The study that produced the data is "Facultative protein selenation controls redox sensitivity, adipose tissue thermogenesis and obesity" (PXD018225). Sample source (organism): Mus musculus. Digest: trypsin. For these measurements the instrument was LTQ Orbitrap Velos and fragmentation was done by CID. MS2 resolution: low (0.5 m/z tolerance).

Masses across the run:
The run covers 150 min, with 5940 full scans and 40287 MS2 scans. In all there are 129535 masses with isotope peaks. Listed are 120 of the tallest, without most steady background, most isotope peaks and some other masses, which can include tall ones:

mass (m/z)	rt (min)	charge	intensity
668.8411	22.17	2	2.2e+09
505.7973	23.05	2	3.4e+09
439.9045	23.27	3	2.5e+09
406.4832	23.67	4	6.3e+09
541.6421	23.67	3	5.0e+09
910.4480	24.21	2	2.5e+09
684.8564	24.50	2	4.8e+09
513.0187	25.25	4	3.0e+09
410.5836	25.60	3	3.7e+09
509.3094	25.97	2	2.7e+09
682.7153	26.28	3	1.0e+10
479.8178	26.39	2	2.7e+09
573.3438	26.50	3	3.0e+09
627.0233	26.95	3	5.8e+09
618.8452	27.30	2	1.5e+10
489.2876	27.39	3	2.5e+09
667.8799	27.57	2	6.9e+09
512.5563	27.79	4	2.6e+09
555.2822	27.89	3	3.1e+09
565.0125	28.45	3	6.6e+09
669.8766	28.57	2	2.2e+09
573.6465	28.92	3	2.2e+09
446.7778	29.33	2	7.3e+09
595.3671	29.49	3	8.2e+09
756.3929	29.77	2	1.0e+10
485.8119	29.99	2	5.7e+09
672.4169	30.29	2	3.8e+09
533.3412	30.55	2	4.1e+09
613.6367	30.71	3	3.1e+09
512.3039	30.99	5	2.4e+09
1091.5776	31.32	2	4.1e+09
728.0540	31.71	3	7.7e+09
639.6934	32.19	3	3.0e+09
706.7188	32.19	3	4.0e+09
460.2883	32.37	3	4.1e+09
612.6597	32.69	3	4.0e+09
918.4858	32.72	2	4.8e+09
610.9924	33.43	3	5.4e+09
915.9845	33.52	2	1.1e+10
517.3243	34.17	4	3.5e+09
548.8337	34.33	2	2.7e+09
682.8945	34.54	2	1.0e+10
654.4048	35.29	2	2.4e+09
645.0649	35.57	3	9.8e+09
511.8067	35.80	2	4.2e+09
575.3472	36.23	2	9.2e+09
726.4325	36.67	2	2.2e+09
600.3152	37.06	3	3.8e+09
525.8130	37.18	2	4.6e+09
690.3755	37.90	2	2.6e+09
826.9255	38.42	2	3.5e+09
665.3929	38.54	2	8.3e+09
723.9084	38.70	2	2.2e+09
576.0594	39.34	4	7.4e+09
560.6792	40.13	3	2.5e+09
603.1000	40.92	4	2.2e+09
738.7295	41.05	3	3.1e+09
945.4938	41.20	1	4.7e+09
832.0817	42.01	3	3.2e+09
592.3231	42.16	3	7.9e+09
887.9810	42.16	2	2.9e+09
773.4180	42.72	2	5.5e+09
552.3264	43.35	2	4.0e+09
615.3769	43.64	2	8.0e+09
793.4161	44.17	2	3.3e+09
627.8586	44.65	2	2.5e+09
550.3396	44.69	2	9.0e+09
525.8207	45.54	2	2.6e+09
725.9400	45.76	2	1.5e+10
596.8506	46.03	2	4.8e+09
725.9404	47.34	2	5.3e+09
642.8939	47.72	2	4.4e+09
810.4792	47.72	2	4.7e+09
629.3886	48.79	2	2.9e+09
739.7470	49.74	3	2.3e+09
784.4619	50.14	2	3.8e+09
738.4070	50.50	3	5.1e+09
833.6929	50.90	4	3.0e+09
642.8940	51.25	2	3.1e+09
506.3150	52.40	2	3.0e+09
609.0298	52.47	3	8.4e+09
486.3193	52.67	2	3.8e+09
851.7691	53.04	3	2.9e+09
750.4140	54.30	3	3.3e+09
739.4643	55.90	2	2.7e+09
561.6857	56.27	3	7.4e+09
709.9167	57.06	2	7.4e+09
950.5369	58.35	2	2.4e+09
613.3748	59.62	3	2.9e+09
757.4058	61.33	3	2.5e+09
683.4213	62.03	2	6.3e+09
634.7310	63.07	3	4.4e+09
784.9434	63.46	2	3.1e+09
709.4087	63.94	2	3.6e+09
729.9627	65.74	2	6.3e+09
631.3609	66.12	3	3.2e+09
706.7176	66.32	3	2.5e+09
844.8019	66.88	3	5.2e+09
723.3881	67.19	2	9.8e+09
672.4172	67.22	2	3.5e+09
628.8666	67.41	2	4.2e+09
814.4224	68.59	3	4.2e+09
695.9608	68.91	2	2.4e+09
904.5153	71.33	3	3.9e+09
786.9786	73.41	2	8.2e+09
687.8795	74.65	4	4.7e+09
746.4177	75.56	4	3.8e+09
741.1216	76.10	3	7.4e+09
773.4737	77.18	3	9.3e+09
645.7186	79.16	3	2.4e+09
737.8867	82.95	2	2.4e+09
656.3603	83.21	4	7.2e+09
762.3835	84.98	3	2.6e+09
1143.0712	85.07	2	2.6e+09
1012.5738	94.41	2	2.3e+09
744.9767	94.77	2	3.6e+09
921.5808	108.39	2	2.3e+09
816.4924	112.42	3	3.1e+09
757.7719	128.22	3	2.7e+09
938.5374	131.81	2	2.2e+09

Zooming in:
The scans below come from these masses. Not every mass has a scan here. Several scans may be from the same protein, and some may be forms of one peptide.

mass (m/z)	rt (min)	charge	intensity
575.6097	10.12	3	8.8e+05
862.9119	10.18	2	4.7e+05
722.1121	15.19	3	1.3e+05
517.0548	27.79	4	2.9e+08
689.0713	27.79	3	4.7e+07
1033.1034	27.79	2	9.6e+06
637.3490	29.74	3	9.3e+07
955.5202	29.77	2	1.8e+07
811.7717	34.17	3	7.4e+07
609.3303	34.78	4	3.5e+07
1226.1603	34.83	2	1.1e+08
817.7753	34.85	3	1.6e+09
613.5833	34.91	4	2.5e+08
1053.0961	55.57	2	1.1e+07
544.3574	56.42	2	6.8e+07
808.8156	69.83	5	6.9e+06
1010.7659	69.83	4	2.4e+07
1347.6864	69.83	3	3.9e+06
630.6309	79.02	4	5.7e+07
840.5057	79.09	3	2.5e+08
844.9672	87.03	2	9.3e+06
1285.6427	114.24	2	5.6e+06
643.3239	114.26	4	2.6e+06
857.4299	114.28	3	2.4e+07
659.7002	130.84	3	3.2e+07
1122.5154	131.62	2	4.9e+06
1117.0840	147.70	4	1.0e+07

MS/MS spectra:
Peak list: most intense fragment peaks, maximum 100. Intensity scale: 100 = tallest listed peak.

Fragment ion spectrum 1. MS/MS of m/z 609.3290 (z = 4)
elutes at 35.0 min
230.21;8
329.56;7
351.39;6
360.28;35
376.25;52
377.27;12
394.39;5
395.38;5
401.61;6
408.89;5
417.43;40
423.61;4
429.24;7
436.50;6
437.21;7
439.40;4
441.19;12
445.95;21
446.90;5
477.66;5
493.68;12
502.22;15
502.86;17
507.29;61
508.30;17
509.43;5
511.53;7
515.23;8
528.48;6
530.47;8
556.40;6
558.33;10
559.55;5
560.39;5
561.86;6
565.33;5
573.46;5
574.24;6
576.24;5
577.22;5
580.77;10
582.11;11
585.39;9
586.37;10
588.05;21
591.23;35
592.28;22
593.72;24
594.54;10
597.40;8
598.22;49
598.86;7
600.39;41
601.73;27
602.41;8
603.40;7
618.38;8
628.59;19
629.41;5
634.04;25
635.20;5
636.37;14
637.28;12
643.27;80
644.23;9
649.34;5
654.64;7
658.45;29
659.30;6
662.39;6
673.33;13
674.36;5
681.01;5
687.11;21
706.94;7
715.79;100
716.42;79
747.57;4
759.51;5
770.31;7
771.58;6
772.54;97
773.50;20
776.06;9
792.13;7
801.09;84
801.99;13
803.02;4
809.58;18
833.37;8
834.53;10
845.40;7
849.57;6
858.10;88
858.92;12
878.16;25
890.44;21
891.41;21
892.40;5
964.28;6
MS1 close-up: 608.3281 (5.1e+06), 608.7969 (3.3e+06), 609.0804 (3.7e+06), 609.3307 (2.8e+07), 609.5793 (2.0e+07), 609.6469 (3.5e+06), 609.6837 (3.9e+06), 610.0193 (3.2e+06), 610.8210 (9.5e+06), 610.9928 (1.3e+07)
What each peak is: b10++ = 715.79, b11++ = 772.54, b12++ = 801.09, y2+ = 507.29, y1+ = 376.25, b9++ = 658.45, b8++ = 601.73, y2+ M+1 = 508.30, y7++ = 502.86, y3+ = 636.37, b5+ = 673.33, y1+ M+1 = 377.27, y5+ = 834.53, b4+ = 558.33, b3+ = 429.24, b7+ = 845.40, b5+ M+1 = 674.36
Possible peptides:
  [TMT6plex]-GAAEDGDK[TMT6plex]LDIGN[Ammonia-loss]TEMK[TMT6plex] (prob. 70%)
  none of these (prob. 30%)

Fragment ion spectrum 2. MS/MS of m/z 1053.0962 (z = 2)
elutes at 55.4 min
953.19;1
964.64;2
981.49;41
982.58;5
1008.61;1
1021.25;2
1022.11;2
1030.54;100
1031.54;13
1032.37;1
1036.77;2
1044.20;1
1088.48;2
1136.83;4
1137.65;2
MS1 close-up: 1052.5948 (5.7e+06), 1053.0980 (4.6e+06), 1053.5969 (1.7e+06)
What each peak is: no assignments
Possible peptides: unassigned

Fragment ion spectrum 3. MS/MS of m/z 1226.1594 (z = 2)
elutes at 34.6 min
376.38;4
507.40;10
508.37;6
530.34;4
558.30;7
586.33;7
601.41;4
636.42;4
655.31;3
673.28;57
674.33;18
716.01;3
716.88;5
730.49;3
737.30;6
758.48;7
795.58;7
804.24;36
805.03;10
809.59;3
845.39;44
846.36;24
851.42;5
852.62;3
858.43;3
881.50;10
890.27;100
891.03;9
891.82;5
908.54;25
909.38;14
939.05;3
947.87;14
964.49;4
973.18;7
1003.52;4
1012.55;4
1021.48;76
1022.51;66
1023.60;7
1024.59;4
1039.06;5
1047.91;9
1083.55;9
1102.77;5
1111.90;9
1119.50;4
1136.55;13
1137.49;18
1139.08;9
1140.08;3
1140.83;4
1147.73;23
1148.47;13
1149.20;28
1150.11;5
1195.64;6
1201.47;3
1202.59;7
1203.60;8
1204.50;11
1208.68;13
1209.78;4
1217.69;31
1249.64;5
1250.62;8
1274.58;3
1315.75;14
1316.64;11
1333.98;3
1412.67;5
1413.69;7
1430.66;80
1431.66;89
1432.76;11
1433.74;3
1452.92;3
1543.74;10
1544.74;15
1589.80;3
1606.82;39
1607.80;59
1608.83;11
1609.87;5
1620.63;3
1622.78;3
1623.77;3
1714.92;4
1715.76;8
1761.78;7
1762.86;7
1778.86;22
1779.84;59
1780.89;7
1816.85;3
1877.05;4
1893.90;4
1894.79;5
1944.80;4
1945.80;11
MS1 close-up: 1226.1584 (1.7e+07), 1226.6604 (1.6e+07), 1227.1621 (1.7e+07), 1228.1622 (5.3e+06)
What each peak is: y12++ = 890.27, b10+ M+1 = 1431.66, b10+ = 1430.66, y7+ = 1021.48, b5+ = 673.28, b7+ = 845.39, y10+ = 1606.82, y10++ = 804.24, y6+ = 908.54, b7+ M+1 = 846.36, y12+ = 1778.86, b5+ M+1 = 674.33, b9+ = 1315.75, y6+ M+1 = 909.38, y13++ = 947.87, y8+ = 1136.55, b9+ M+1 = 1316.64, b11+ = 1543.74, y2+ = 507.40, y15++ = 1047.91, y16++ = 1083.55, b8+ = 1202.59, b4+ = 558.30, b10-NH3+ = 1413.69, y4+ = 737.30, y13+ M+1 = 1894.79, b10-H2O+ = 1412.67, y5+ = 851.42, y9+ = 1249.64, b15+ = 1944.80, b13+ = 1714.92, y3+ = 636.42, y13+ = 1893.90, y8-NH3+ = 1119.50, a4+ = 530.34, y13-NH3+ = 1877.05, y1+ = 376.38, y10-NH3+ = 1589.80, y5+ M+1 = 852.62, b6+ = 730.49, b5-H2O+ = 655.31
Possible peptides:
  [TMT6plex]-GAAEDGDK[TMT6plex]LDIGNTEMK[TMT6plex] (prob. 99%)

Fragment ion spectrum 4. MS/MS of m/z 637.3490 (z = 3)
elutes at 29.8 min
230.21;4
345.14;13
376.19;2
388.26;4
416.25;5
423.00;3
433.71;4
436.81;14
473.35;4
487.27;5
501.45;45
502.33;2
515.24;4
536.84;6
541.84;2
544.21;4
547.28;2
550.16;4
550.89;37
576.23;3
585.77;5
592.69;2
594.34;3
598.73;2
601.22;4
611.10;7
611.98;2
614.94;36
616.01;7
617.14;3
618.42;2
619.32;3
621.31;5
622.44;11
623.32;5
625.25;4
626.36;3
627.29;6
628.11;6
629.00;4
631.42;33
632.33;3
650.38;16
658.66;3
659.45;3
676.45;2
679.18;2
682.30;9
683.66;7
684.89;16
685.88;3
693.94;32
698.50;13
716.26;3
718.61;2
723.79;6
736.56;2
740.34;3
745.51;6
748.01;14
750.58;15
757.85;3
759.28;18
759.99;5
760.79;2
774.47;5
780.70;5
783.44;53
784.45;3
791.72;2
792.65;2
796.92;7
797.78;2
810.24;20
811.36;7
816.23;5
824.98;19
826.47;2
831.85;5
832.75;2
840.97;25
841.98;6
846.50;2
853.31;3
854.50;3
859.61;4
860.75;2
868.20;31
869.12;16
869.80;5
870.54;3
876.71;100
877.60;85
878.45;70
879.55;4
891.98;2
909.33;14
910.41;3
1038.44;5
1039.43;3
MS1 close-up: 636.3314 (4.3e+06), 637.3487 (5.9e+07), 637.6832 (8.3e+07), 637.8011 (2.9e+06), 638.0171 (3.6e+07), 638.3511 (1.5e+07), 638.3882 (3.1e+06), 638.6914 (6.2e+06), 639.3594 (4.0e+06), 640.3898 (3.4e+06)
What each peak is: y12++ = 783.44, b5++ = 501.45, b6++ = 550.89, b7++ = 614.94, precursor-H2O+++ = 631.42, b9++ = 693.94, b12++ = 868.20, y7+ = 810.24, b11++ = 824.98, b10++ = 759.28, b8++ = 650.38, b9-H2O++ = 684.89, b10-H2O++ = 750.58, y8+ = 909.33, y11++ = 748.01, b4++ = 436.81, y10++ = 698.50, b1+ = 345.14, y6+ = 682.30, y7+ M+1 = 811.36, b2+ = 416.25, y9+ = 1038.44, a3+ = 487.27, b3+ = 515.24, y8+ M+1 = 910.41, y9+ M+1 = 1039.43
Possible peptides:
  [TMT6plex]-DAVK[TMT6plex]EVQASMMSR (prob. 99%)

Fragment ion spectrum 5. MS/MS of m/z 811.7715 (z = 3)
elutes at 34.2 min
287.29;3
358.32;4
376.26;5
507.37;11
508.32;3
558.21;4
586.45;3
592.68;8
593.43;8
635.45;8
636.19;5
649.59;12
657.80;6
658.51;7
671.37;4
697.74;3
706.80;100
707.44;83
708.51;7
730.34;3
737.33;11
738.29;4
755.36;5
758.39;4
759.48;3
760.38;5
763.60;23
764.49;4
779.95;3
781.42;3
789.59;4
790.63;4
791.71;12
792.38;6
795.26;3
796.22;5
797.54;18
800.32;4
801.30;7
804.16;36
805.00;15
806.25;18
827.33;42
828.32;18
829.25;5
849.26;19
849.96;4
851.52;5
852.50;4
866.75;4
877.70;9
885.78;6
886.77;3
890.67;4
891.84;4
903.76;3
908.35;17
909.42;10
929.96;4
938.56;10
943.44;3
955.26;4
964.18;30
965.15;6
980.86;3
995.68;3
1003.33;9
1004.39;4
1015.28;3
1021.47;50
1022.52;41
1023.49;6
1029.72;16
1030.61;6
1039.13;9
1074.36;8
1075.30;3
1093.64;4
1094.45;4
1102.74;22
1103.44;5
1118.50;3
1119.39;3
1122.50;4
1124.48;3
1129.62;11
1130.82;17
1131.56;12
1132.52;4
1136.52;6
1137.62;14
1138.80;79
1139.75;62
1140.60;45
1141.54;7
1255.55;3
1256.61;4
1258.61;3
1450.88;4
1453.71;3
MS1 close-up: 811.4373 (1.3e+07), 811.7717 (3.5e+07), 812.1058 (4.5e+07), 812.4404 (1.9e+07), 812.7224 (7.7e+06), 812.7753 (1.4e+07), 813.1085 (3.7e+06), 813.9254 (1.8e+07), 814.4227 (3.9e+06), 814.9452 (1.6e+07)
Compared with scan 3, the neutral mass is about 18.01 Da lighter. Recurring here: scan 3's y2+, y3+, y4+, y5+, y6+, y7+, y8+ and y10++. Moved by the same mass, divided by the ion's charge: that scan's b7+ to 827.33, y13++ to 938.56.
What each peak is: b10++ = 706.80, y7+ = 1021.47, b7+ = 827.33, y7+ M+1 = 1022.52, y10++ = 804.16, b15++ = 964.18, b11++ = 763.60, b13++ = 849.26, b7+ M+1 = 828.32, y6+ = 908.35, b16++ or y15-H2O++ = 1029.72, b12++ = 791.71, b9++ = 649.59, y4+ = 737.33, y2+ = 507.37, y6+ M+1 = 909.42, y13++ = 938.56, y14++ or y7-H2O+ = 1003.33, y8+ = 1136.52, y1+ = 376.26, y3+ = 636.19, y5+ = 851.52, y4+ M+1 = 738.29, b4+ = 558.21, y2+ M+1 = 508.32, b6+ = 730.34
Possible peptides:
  [TMT6plex]-GAAEDGD[Dehydrated]K[TMT6plex]LDIGNTEMK[TMT6plex] (prob. 85%)
  none of these (prob. 15%)

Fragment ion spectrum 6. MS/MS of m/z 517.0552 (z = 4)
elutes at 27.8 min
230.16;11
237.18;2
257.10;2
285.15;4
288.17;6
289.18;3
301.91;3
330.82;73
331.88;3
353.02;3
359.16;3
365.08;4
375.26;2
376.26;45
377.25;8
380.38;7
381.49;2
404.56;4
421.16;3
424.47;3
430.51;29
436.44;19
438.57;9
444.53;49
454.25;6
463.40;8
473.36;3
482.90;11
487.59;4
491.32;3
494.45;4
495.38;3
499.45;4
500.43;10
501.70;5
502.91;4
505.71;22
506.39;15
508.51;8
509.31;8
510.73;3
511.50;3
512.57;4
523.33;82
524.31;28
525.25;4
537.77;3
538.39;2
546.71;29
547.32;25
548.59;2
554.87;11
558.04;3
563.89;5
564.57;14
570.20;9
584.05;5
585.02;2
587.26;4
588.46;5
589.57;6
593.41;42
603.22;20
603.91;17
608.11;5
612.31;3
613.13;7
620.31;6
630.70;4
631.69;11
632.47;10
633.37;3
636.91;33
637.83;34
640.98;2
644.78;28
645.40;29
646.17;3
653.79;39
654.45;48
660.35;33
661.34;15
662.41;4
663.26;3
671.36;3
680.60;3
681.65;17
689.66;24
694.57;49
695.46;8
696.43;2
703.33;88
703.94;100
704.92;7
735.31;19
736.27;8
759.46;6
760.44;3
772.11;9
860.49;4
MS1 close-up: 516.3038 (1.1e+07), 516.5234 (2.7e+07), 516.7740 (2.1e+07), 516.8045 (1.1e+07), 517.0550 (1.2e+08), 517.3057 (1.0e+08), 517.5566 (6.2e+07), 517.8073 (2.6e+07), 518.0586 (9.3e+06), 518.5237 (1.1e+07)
What each peak is: b9++ = 703.33, y2+ = 523.33, y3++ = 330.82, b9-H2O++ = 694.57, y7+++ = 444.53, y1+ = 376.26, b8++ = 653.79, y3+ = 660.35, b6++ = 546.71, y2+ M+1 = 524.31, b7++ or b4-NH3+ = 603.22, b5+ = 735.31, y2-NH3+ = 506.39, y3+ M+1 = 661.34, y8+++ = 482.90, y10+++ = 554.87, b10++ = 772.11, b5+ M+1 = 736.27, y1+ M+1 = 377.25, b4+ = 620.31, y4+ = 759.46, y5+ = 860.49, b3+ = 491.32, y4+ M+1 = 760.44
Possible peptides:
  [TMT6plex]-SSSEDK[TMT6plex]ITVHFK[TMT6plex] (prob. 99%)

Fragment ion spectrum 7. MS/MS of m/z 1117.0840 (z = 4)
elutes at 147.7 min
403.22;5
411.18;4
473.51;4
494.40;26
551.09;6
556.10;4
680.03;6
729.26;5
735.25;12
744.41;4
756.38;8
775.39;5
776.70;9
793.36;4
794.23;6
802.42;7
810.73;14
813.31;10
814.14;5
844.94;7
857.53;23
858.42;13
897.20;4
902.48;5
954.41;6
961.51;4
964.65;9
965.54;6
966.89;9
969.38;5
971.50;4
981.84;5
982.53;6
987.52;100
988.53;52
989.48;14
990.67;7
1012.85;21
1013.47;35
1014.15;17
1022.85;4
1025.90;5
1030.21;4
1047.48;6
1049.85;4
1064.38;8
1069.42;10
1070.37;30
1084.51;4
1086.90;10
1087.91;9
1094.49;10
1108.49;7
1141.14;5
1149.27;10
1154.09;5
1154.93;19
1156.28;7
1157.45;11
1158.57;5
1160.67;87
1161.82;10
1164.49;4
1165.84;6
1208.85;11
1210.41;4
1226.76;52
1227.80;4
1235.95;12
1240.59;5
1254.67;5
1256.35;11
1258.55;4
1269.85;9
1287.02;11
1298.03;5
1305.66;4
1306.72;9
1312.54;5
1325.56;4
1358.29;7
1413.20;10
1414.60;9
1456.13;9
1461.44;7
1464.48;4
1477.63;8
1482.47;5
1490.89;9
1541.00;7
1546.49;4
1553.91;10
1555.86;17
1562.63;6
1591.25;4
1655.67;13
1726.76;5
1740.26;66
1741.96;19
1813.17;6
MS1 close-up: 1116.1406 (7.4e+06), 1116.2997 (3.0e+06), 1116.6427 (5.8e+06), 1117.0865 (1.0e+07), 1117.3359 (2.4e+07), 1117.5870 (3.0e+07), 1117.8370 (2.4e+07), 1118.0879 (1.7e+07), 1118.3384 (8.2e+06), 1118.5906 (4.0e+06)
What each peak is: y8+ = 987.52, b20-H2O++ = 1160.67, b31++ = 1740.26, y8+ M+1 = 988.53, b17++ = 1013.47, y8++ = 494.40, b6+ = 857.53, b6+ M+1 = 858.42, y10+ = 1157.45, b9-H2O+ = 1094.49, y17++ = 964.65, b26++ = 1490.89, b22++ = 1269.85, b13+ = 1541.00, y6-H2O+ = 775.39, y10+ M+1 = 1158.57, y3+ = 403.22, y6+ = 793.36, b5+ = 744.41
Possible peptides:
  [TMT6plex]-QSLGELPGTVESLQEQVLSLLSQDQAQAEGLPPQDFLDR (prob. 90%)

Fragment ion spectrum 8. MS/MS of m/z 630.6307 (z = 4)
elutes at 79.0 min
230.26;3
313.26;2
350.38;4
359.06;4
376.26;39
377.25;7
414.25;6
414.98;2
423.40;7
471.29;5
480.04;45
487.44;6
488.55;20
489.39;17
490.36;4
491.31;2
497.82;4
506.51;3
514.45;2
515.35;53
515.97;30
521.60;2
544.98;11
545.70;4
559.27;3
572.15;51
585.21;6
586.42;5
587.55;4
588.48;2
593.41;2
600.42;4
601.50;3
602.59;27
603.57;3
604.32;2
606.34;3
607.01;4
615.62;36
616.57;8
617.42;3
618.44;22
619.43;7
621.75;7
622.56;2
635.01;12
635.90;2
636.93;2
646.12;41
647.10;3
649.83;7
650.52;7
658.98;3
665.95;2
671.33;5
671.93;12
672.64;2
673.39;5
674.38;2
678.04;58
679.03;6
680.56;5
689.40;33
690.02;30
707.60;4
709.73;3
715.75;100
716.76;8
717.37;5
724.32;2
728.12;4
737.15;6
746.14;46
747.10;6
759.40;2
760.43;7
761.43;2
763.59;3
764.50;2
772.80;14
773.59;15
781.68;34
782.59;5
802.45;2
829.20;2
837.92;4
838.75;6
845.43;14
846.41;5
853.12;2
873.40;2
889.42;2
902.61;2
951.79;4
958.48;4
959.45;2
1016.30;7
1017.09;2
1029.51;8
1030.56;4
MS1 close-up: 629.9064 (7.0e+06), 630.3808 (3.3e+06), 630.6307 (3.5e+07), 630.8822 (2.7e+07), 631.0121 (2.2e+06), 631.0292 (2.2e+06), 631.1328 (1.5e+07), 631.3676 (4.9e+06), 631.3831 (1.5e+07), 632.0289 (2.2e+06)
What each peak is: b8++ = 515.35, b9++ = 572.15, y9++ = 746.14, y7++ = 646.12, y1+ = 376.26, b10++ = 615.62, y10++ = 781.68, y8++ = 689.40, y6++ = 602.59, y3+ = 618.44, y4++ = 488.55, y2+ = 489.39, b6+ = 845.43, b13++ or y10-H2O++ = 772.80, y5++ = 544.98, b8+ = 1029.51, y3+ M+1 = 619.43, y1+ M+1 = 377.25, b3+ = 487.44, b6+ M+1 = 846.41, b5+ = 717.37, b8+ M+1 = 1030.56, y2+ M+1 = 490.36, y3-H2O+ = 600.42, b7+ = 958.48, b7+ M+1 = 959.45
Possible peptides:
  [TMT6plex]-SLGETQLALSSDLK[TMT6plex]ELK[TMT6plex] (prob. 99%)

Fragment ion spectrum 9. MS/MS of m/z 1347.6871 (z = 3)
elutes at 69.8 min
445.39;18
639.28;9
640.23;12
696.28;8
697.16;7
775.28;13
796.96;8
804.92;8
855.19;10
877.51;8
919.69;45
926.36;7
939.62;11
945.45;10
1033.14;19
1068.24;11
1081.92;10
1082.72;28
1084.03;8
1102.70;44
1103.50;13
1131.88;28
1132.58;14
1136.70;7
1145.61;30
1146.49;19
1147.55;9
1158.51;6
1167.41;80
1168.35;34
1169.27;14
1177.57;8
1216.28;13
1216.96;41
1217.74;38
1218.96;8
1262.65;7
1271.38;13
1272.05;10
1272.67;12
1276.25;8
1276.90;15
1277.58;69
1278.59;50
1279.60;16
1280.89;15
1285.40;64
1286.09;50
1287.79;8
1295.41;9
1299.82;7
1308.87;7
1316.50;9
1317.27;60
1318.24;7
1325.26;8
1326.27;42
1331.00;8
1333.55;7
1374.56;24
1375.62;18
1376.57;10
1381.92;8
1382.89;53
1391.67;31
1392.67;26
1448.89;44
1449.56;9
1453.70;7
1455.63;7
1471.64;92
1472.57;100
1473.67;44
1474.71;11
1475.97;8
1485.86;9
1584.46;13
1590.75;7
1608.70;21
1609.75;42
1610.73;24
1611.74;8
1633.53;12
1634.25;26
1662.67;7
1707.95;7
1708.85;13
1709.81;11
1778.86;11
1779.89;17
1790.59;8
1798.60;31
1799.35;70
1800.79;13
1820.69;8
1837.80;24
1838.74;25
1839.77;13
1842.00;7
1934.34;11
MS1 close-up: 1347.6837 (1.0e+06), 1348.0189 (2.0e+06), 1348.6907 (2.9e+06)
What each peak is: y16+ = 1471.64, b16++ = 1167.41, b30++ = 1799.35, b6+ = 1277.58, b18++ = 1285.40, y28++ = 1382.89, b6+ M+1 = 1278.59, b22++ = 1448.89, b17++ = 1216.96, b21++ = 1391.67, y12+ = 1145.61, b14++ = 1082.72, b26++ = 1634.25, y15+ = 1374.56, y17+ = 1608.70, b13++ or b24+++ = 1033.14, y12+ M+1 = 1146.49, y15+ M+1 = 1375.62, y4+ = 445.39, y26++ or b18-H2O++ = 1276.90, y8+ = 775.28, b25++ = 1584.46, b33++ = 1934.34, y19+ = 1778.86, y20++ = 939.62, y10+ = 945.45, b6++ = 639.28, y17++ = 804.92, y27++ or b19-H2O++ = 1325.26, b11-H2O+ = 1820.69, b27++ = 1662.67, y17-H2O+ = 1590.75, y18+ = 1707.95, y16-H2O+ = 1453.70
Possible peptides:
  [TMT6plex]-K[TMT6plex]C[Nethylmaleimide]FSIDN[Deamidated]PGYEPEVVAVHPGGDTVAVGGTDGNVR (prob. 55%)
  [TMT6plex]-K[TMT6plex]C[Nethylmaleimide]FSIDNPGYEPEVVAVHPGGDTVAVGGTDGNVR isolated at M+1 (prob. 15%)
  none of these (prob. 30%)
Deamidation and a 13C precursor both add about 1 Da.

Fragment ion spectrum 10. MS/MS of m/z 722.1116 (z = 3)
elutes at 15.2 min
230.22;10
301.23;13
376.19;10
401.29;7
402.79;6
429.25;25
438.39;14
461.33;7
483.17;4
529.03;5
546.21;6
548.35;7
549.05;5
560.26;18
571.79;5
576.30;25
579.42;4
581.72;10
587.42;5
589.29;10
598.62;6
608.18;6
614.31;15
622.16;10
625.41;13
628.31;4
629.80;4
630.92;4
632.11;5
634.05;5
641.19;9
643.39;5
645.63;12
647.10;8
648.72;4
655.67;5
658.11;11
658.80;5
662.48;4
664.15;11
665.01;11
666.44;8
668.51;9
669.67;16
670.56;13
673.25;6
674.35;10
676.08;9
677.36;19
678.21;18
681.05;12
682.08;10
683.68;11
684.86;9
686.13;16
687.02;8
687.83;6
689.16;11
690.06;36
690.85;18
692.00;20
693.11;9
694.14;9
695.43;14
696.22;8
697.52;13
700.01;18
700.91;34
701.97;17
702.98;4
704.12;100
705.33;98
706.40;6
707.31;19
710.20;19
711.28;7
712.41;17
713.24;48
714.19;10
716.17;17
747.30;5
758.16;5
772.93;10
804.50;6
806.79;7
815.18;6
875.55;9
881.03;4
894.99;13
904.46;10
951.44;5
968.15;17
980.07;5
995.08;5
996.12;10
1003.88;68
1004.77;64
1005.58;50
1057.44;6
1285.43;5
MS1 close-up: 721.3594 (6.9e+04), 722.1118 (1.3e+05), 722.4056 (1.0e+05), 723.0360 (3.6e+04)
What each peak is: y9++ = 690.06, y4++ = 438.39, b11++ = 894.99, y8++ = 625.41, b2-H2O+ = 697.52, b8++ = 645.63, b9++ or y9-H2O++ = 681.05, y1+ = 376.19, y7++ = 581.72, y4+ = 875.55, y3+ = 804.50, y3++ = 402.79, b1+ = 587.42
Possible peptides:
  [TMT6plex]-K[TMT6plex]QAESASEAAK[TMT6plex]K[TMT6plex] (prob. 99%)

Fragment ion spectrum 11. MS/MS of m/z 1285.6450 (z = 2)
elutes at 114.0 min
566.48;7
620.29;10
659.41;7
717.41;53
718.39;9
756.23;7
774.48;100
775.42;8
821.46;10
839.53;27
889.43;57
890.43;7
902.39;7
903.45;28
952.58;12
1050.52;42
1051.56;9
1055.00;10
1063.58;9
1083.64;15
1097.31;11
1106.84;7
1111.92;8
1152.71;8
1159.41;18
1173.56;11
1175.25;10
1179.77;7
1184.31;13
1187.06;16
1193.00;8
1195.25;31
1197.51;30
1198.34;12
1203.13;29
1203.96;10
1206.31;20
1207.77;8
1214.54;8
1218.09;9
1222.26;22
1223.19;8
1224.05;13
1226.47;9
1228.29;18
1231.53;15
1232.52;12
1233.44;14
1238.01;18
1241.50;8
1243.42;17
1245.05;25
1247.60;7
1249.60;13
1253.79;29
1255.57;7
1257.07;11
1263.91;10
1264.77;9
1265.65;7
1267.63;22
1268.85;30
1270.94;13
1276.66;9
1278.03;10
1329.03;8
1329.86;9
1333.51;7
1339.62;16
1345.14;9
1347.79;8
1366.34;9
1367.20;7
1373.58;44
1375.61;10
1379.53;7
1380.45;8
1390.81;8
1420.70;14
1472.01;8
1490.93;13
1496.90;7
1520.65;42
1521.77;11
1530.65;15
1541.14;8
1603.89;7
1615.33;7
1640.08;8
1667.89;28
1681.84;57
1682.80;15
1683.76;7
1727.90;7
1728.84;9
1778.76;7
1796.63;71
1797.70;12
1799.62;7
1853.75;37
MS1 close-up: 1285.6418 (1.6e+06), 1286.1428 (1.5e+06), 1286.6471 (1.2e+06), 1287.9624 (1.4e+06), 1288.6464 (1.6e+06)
What each peak is: y5+ = 774.48, y13+ or b14+ = 1796.63, y12+ = 1681.84, b7+ = 889.43, y4+ = 717.41, b11+ = 1373.58, y7+ = 1050.52, b12+ = 1520.65, b15+ = 1853.75, y8+ = 1197.51, y6+ = 903.45, y10+ = 1339.62, b9+ = 1231.53, y12+ M+1 = 1682.80, y8+ M+1 = 1198.34, b9+ M+1 = 1232.52, b12+ M+1 = 1521.77, y3+ = 620.29, precursor-H2O++ = 1276.66, y7+ M+1 = 1051.56, y4+ M+1 = 718.39, b9-NH3+ = 1214.54, y5+ M+1 = 775.42, b7+ M+1 = 890.43, b5+ = 659.41
Possible peptides:
  [TMT6plex]-LATGSDDNC[Nethylmaleimide]AAFFEGPPFK[TMT6plex] (prob. 99%)

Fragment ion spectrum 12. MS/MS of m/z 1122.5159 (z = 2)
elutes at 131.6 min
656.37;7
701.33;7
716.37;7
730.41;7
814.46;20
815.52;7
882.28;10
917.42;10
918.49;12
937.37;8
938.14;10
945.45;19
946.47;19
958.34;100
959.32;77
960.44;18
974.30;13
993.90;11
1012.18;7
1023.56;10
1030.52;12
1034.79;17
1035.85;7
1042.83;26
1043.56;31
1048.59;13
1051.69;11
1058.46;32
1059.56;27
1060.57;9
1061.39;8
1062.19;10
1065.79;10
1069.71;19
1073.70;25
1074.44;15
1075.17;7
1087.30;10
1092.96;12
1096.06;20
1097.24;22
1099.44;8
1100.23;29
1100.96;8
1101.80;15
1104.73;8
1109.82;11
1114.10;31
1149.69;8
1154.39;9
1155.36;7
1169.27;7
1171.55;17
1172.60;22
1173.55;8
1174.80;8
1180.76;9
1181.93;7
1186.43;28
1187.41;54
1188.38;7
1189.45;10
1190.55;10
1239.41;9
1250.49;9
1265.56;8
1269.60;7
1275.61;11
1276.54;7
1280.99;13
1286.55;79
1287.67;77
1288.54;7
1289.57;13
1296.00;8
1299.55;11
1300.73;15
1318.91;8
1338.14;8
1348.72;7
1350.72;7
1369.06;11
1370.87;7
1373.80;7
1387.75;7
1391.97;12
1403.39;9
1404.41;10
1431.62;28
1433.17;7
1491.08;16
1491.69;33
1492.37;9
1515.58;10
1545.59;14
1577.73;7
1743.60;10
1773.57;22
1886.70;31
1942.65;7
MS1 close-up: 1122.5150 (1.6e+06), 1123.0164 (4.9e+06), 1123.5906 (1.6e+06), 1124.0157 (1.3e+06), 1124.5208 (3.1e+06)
What each peak is: y6+ = 958.34, b8+ = 1286.55, b8+ M+1 = 1287.67, y6+ M+1 = 959.32, b6+ = 1058.46, y8+ = 1186.43, b4+ = 814.46, b5+ = 945.45, b7+ = 1171.55, a6+ = 1030.52, y9+ = 1299.55, a5+ = 917.42, b4+ M+1 = 815.52, b8-NH3+ = 1269.60, y5+ = 730.41
Possible peptides:
  [TMT6plex]-ELC[Nethylmaleimide]NMILDC[Nethylmaleimide]C[Nethylmaleimide]AQQR (prob. 90%)

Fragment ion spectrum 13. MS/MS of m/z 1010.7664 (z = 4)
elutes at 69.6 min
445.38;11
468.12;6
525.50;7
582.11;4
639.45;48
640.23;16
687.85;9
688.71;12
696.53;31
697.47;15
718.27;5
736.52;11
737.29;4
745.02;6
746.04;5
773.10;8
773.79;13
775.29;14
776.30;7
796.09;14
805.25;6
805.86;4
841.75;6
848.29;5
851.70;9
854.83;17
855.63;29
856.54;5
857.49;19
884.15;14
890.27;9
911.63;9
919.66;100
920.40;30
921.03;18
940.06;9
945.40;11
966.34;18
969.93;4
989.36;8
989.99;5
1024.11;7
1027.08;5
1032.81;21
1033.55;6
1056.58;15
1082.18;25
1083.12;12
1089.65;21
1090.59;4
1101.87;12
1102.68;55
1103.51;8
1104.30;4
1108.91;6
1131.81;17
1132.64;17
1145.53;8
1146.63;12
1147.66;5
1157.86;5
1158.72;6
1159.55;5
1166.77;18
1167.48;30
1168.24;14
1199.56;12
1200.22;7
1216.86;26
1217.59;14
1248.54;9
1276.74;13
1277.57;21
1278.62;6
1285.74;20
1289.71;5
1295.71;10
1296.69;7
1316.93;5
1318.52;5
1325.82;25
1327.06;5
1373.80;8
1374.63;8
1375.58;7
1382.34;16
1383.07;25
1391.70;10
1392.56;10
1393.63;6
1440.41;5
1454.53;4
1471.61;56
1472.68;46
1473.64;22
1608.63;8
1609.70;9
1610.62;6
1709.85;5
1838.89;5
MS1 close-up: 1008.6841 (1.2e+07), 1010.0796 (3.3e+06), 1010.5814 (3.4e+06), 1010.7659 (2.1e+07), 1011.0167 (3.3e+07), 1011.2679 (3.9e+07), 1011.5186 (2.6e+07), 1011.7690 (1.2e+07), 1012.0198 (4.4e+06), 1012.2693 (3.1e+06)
What each peak is: b11++ = 919.66, y16+ = 1471.61, b6++ = 639.45, y16+ M+1 = 1472.68, b7++ = 696.53, b16++ = 1167.48, b17++ = 1216.86, b14++ = 1082.18, b6+ = 1277.57, b24+++ or b13++ = 1032.81, y9-NH3+ or b18+++ = 857.49, y24++ = 1166.77, b15++ = 1131.81, y18++ or b10++ = 854.83, b25+++ = 1056.58, y8+ = 775.29, y17-H2O++ = 796.09, b9++ = 773.79, y23++ = 1101.87, b30+++ = 1199.56, y10+ = 945.40, y4+ = 445.38, y16++ = 736.52, b7+ = 1391.70, b7+ M+1 = 1392.56, y25++ = 1248.54, y19++ = 890.27, y17+ M+1 = 1609.70, y15+ = 1374.63, y12+ = 1145.53, y17+ = 1608.63, y21++ = 989.36, y8+ M+1 = 776.30, b4++ = 525.50, y15+ M+1 = 1375.58, b8++ = 745.02, b6+ M+1 = 1278.62, y7+ = 718.27
Possible peptides:
  [TMT6plex]-K[TMT6plex]C[Nethylmaleimide]FSIDNPGYEPEVVAVHPGGDTVAVGGTDGNVR (prob. 99%)

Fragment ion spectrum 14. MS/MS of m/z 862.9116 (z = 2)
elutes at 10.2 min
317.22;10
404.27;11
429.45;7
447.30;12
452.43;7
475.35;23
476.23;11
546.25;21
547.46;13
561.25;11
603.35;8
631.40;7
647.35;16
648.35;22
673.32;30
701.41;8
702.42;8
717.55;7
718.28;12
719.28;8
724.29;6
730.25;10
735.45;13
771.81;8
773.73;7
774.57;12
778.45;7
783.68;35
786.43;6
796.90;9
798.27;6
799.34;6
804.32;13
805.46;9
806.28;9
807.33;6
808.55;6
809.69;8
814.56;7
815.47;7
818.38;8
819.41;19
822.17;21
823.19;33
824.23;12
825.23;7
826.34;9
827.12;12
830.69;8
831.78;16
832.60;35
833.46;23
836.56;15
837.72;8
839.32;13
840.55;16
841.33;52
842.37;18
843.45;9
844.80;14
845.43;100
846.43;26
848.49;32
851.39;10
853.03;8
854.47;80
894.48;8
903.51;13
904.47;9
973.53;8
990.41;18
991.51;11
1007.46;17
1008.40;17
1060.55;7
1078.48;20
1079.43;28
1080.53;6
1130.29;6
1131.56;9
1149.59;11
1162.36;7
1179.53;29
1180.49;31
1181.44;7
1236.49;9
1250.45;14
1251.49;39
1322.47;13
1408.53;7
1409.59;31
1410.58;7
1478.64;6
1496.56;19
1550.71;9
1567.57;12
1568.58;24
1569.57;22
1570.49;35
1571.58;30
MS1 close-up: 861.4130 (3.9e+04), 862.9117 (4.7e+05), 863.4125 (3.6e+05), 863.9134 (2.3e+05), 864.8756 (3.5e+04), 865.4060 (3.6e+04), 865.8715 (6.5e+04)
What each peak is: b7+ = 832.60, y11+ = 1179.53, b3+ = 475.35, b7+ M+1 = 833.46, y5+ = 648.35, y7+ = 822.17, b4+ = 546.25, y10+ = 1078.48, b9+ or y9-NH3+ = 990.41, y9+ = 1007.46, b5+ = 647.35, y12+ = 1250.45, b8+ = 903.51, y6+ = 735.45, b6+ or y6-NH3+ = 718.28, a3+ or y8++ = 447.30, b2+ = 404.27, b1+ = 317.22, b11-NH3+ = 1131.56, b8+ M+1 = 904.47, b14+ = 1550.71, b6-NH3+ = 701.41, b9-NH3+ = 973.53, y5-NH3+ = 631.40, b7-NH3+ = 815.47, b7-H2O+ = 814.56, y14+ = 1408.53, y11-NH3+ = 1162.36
Possible peptides:
  [TMT6plex]-SSAATANASSASC[Nethylmaleimide]SR (prob. 99%)

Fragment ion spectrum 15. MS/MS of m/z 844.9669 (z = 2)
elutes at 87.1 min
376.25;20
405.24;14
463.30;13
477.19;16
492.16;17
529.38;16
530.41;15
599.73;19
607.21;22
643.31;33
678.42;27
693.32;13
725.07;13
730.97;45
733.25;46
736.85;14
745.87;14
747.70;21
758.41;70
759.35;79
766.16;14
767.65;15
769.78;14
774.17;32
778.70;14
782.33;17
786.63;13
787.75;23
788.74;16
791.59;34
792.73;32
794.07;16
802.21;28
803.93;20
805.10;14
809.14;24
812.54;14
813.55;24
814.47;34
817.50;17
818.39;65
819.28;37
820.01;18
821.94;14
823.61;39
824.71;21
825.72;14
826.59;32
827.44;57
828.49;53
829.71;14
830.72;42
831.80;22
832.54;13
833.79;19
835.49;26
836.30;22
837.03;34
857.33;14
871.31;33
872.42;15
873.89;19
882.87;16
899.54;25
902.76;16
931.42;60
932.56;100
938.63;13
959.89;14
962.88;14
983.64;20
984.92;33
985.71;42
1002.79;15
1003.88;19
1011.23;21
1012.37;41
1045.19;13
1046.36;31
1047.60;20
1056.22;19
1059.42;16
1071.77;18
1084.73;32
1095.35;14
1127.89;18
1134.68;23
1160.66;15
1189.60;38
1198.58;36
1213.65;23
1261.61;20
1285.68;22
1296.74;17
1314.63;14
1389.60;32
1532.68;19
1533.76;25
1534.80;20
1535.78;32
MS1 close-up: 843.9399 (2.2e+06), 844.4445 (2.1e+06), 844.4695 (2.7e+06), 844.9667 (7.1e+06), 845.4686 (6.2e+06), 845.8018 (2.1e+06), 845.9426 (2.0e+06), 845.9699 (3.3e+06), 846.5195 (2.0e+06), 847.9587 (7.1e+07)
What each peak is: b6+ = 758.41, y7+ = 818.39, y8+ = 931.42, y7+ M+1 = 819.28, b5+ = 643.31, y9+ = 1046.36, y4+ = 477.19, y12-NH3+ = 1314.63
Possible peptides:
  [TMT6plex]-AGATLDILVENMGR (prob. 90%)

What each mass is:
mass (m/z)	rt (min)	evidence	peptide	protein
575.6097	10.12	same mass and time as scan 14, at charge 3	[TMT6plex]-SSAATANASSASC[Nethylmaleimide]SR	Ckap4
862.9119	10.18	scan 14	[TMT6plex]-SSAATANASSASC[Nethylmaleimide]SR	Ckap4
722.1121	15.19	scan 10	[TMT6plex]-K[TMT6plex]QAESASEAAK[TMT6plex]K[TMT6plex]	Bcap31
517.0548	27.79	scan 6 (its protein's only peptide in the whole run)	[TMT6plex]-SSSEDK[TMT6plex]ITVHFK[TMT6plex]	Fdx1 (rests on one peptide)
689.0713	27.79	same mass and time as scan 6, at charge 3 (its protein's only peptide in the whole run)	[TMT6plex]-SSSEDK[TMT6plex]ITVHFK[TMT6plex]	Fdx1 (rests on one peptide)
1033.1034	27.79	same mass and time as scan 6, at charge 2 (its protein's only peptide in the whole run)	[TMT6plex]-SSSEDK[TMT6plex]ITVHFK[TMT6plex]	Fdx1 (rests on one peptide)
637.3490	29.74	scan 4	[TMT6plex]-DAVK[TMT6plex]EVQASMMSR	Ckap4
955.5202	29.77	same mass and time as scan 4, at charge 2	[TMT6plex]-DAVK[TMT6plex]EVQASMMSR	Ckap4
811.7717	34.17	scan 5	[TMT6plex]-GAAEDGD[Dehydrated]K[TMT6plex]LDIGNTEMK[TMT6plex]	Bcap31
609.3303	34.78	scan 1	[TMT6plex]-GAAEDGDK[TMT6plex]LDIGN[Ammonia-loss]TEMK[TMT6plex] (uncertain)	Bcap31, if the peptide is right
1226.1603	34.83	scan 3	[TMT6plex]-GAAEDGDK[TMT6plex]LDIGNTEMK[TMT6plex]	Bcap31
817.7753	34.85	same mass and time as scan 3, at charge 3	[TMT6plex]-GAAEDGDK[TMT6plex]LDIGNTEMK[TMT6plex]	Bcap31
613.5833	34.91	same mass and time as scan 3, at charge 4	[TMT6plex]-GAAEDGDK[TMT6plex]LDIGNTEMK[TMT6plex]	Bcap31
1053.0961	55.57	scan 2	unknown	-
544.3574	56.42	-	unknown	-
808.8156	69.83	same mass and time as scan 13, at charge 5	[TMT6plex]-K[TMT6plex]C[Nethylmaleimide]FSIDNPGYEPEVVAVHPGGDTVAVGGTDGNVR	Wdr1
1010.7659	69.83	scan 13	[TMT6plex]-K[TMT6plex]C[Nethylmaleimide]FSIDNPGYEPEVVAVHPGGDTVAVGGTDGNVR	Wdr1
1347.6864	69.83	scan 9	[TMT6plex]-K[TMT6plex]C[Nethylmaleimide]FSIDN[Deamidated]PGYEPEVVAVHPGGDTVAVGGTDGNVR (uncertain)	Wdr1, if the peptide is right
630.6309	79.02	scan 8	[TMT6plex]-SLGETQLALSSDLK[TMT6plex]ELK[TMT6plex]	Ckap4
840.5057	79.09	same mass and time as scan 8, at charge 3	[TMT6plex]-SLGETQLALSSDLK[TMT6plex]ELK[TMT6plex]	Ckap4
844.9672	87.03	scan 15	[TMT6plex]-AGATLDILVENMGR	Glb1
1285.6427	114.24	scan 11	[TMT6plex]-LATGSDDNC[Nethylmaleimide]AAFFEGPPFK[TMT6plex]	Wdr1
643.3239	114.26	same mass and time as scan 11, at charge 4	[TMT6plex]-LATGSDDNC[Nethylmaleimide]AAFFEGPPFK[TMT6plex]	Wdr1
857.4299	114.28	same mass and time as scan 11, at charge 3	[TMT6plex]-LATGSDDNC[Nethylmaleimide]AAFFEGPPFK[TMT6plex]	Wdr1
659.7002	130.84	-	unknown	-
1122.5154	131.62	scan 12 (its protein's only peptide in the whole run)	[TMT6plex]-ELC[Nethylmaleimide]NMILDC[Nethylmaleimide]C[Nethylmaleimide]AQQR	Cwc22 (rests on one peptide)
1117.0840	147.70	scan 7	[TMT6plex]-QSLGELPGTVESLQEQVLSLLSQDQAQAEGLPPQDFLDR	Ckap4

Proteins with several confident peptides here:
- Scans 3, 5 and 10: 2 peptides of B-cell receptor-associated protein 31 (Bcap31, Q61335). These scans cover residues 138-149 and 160-176 of its 245 residues. Scan 1 may belong here too.
- Scans 4, 7, 8 and 14: 4 peptides of Cytoskeleton-associated protein 4 (Ckap4, Q8BMK4). These scans cover residues 67-81, 271-283 and 450-505 of its 575 residues.
- Scans 11 and 13: 2 peptides of WD repeat-containing protein 1 (Wdr1, O88342). These scans cover residues 162-180 and 437-470 of its 606 residues. Scan 9 may belong here too.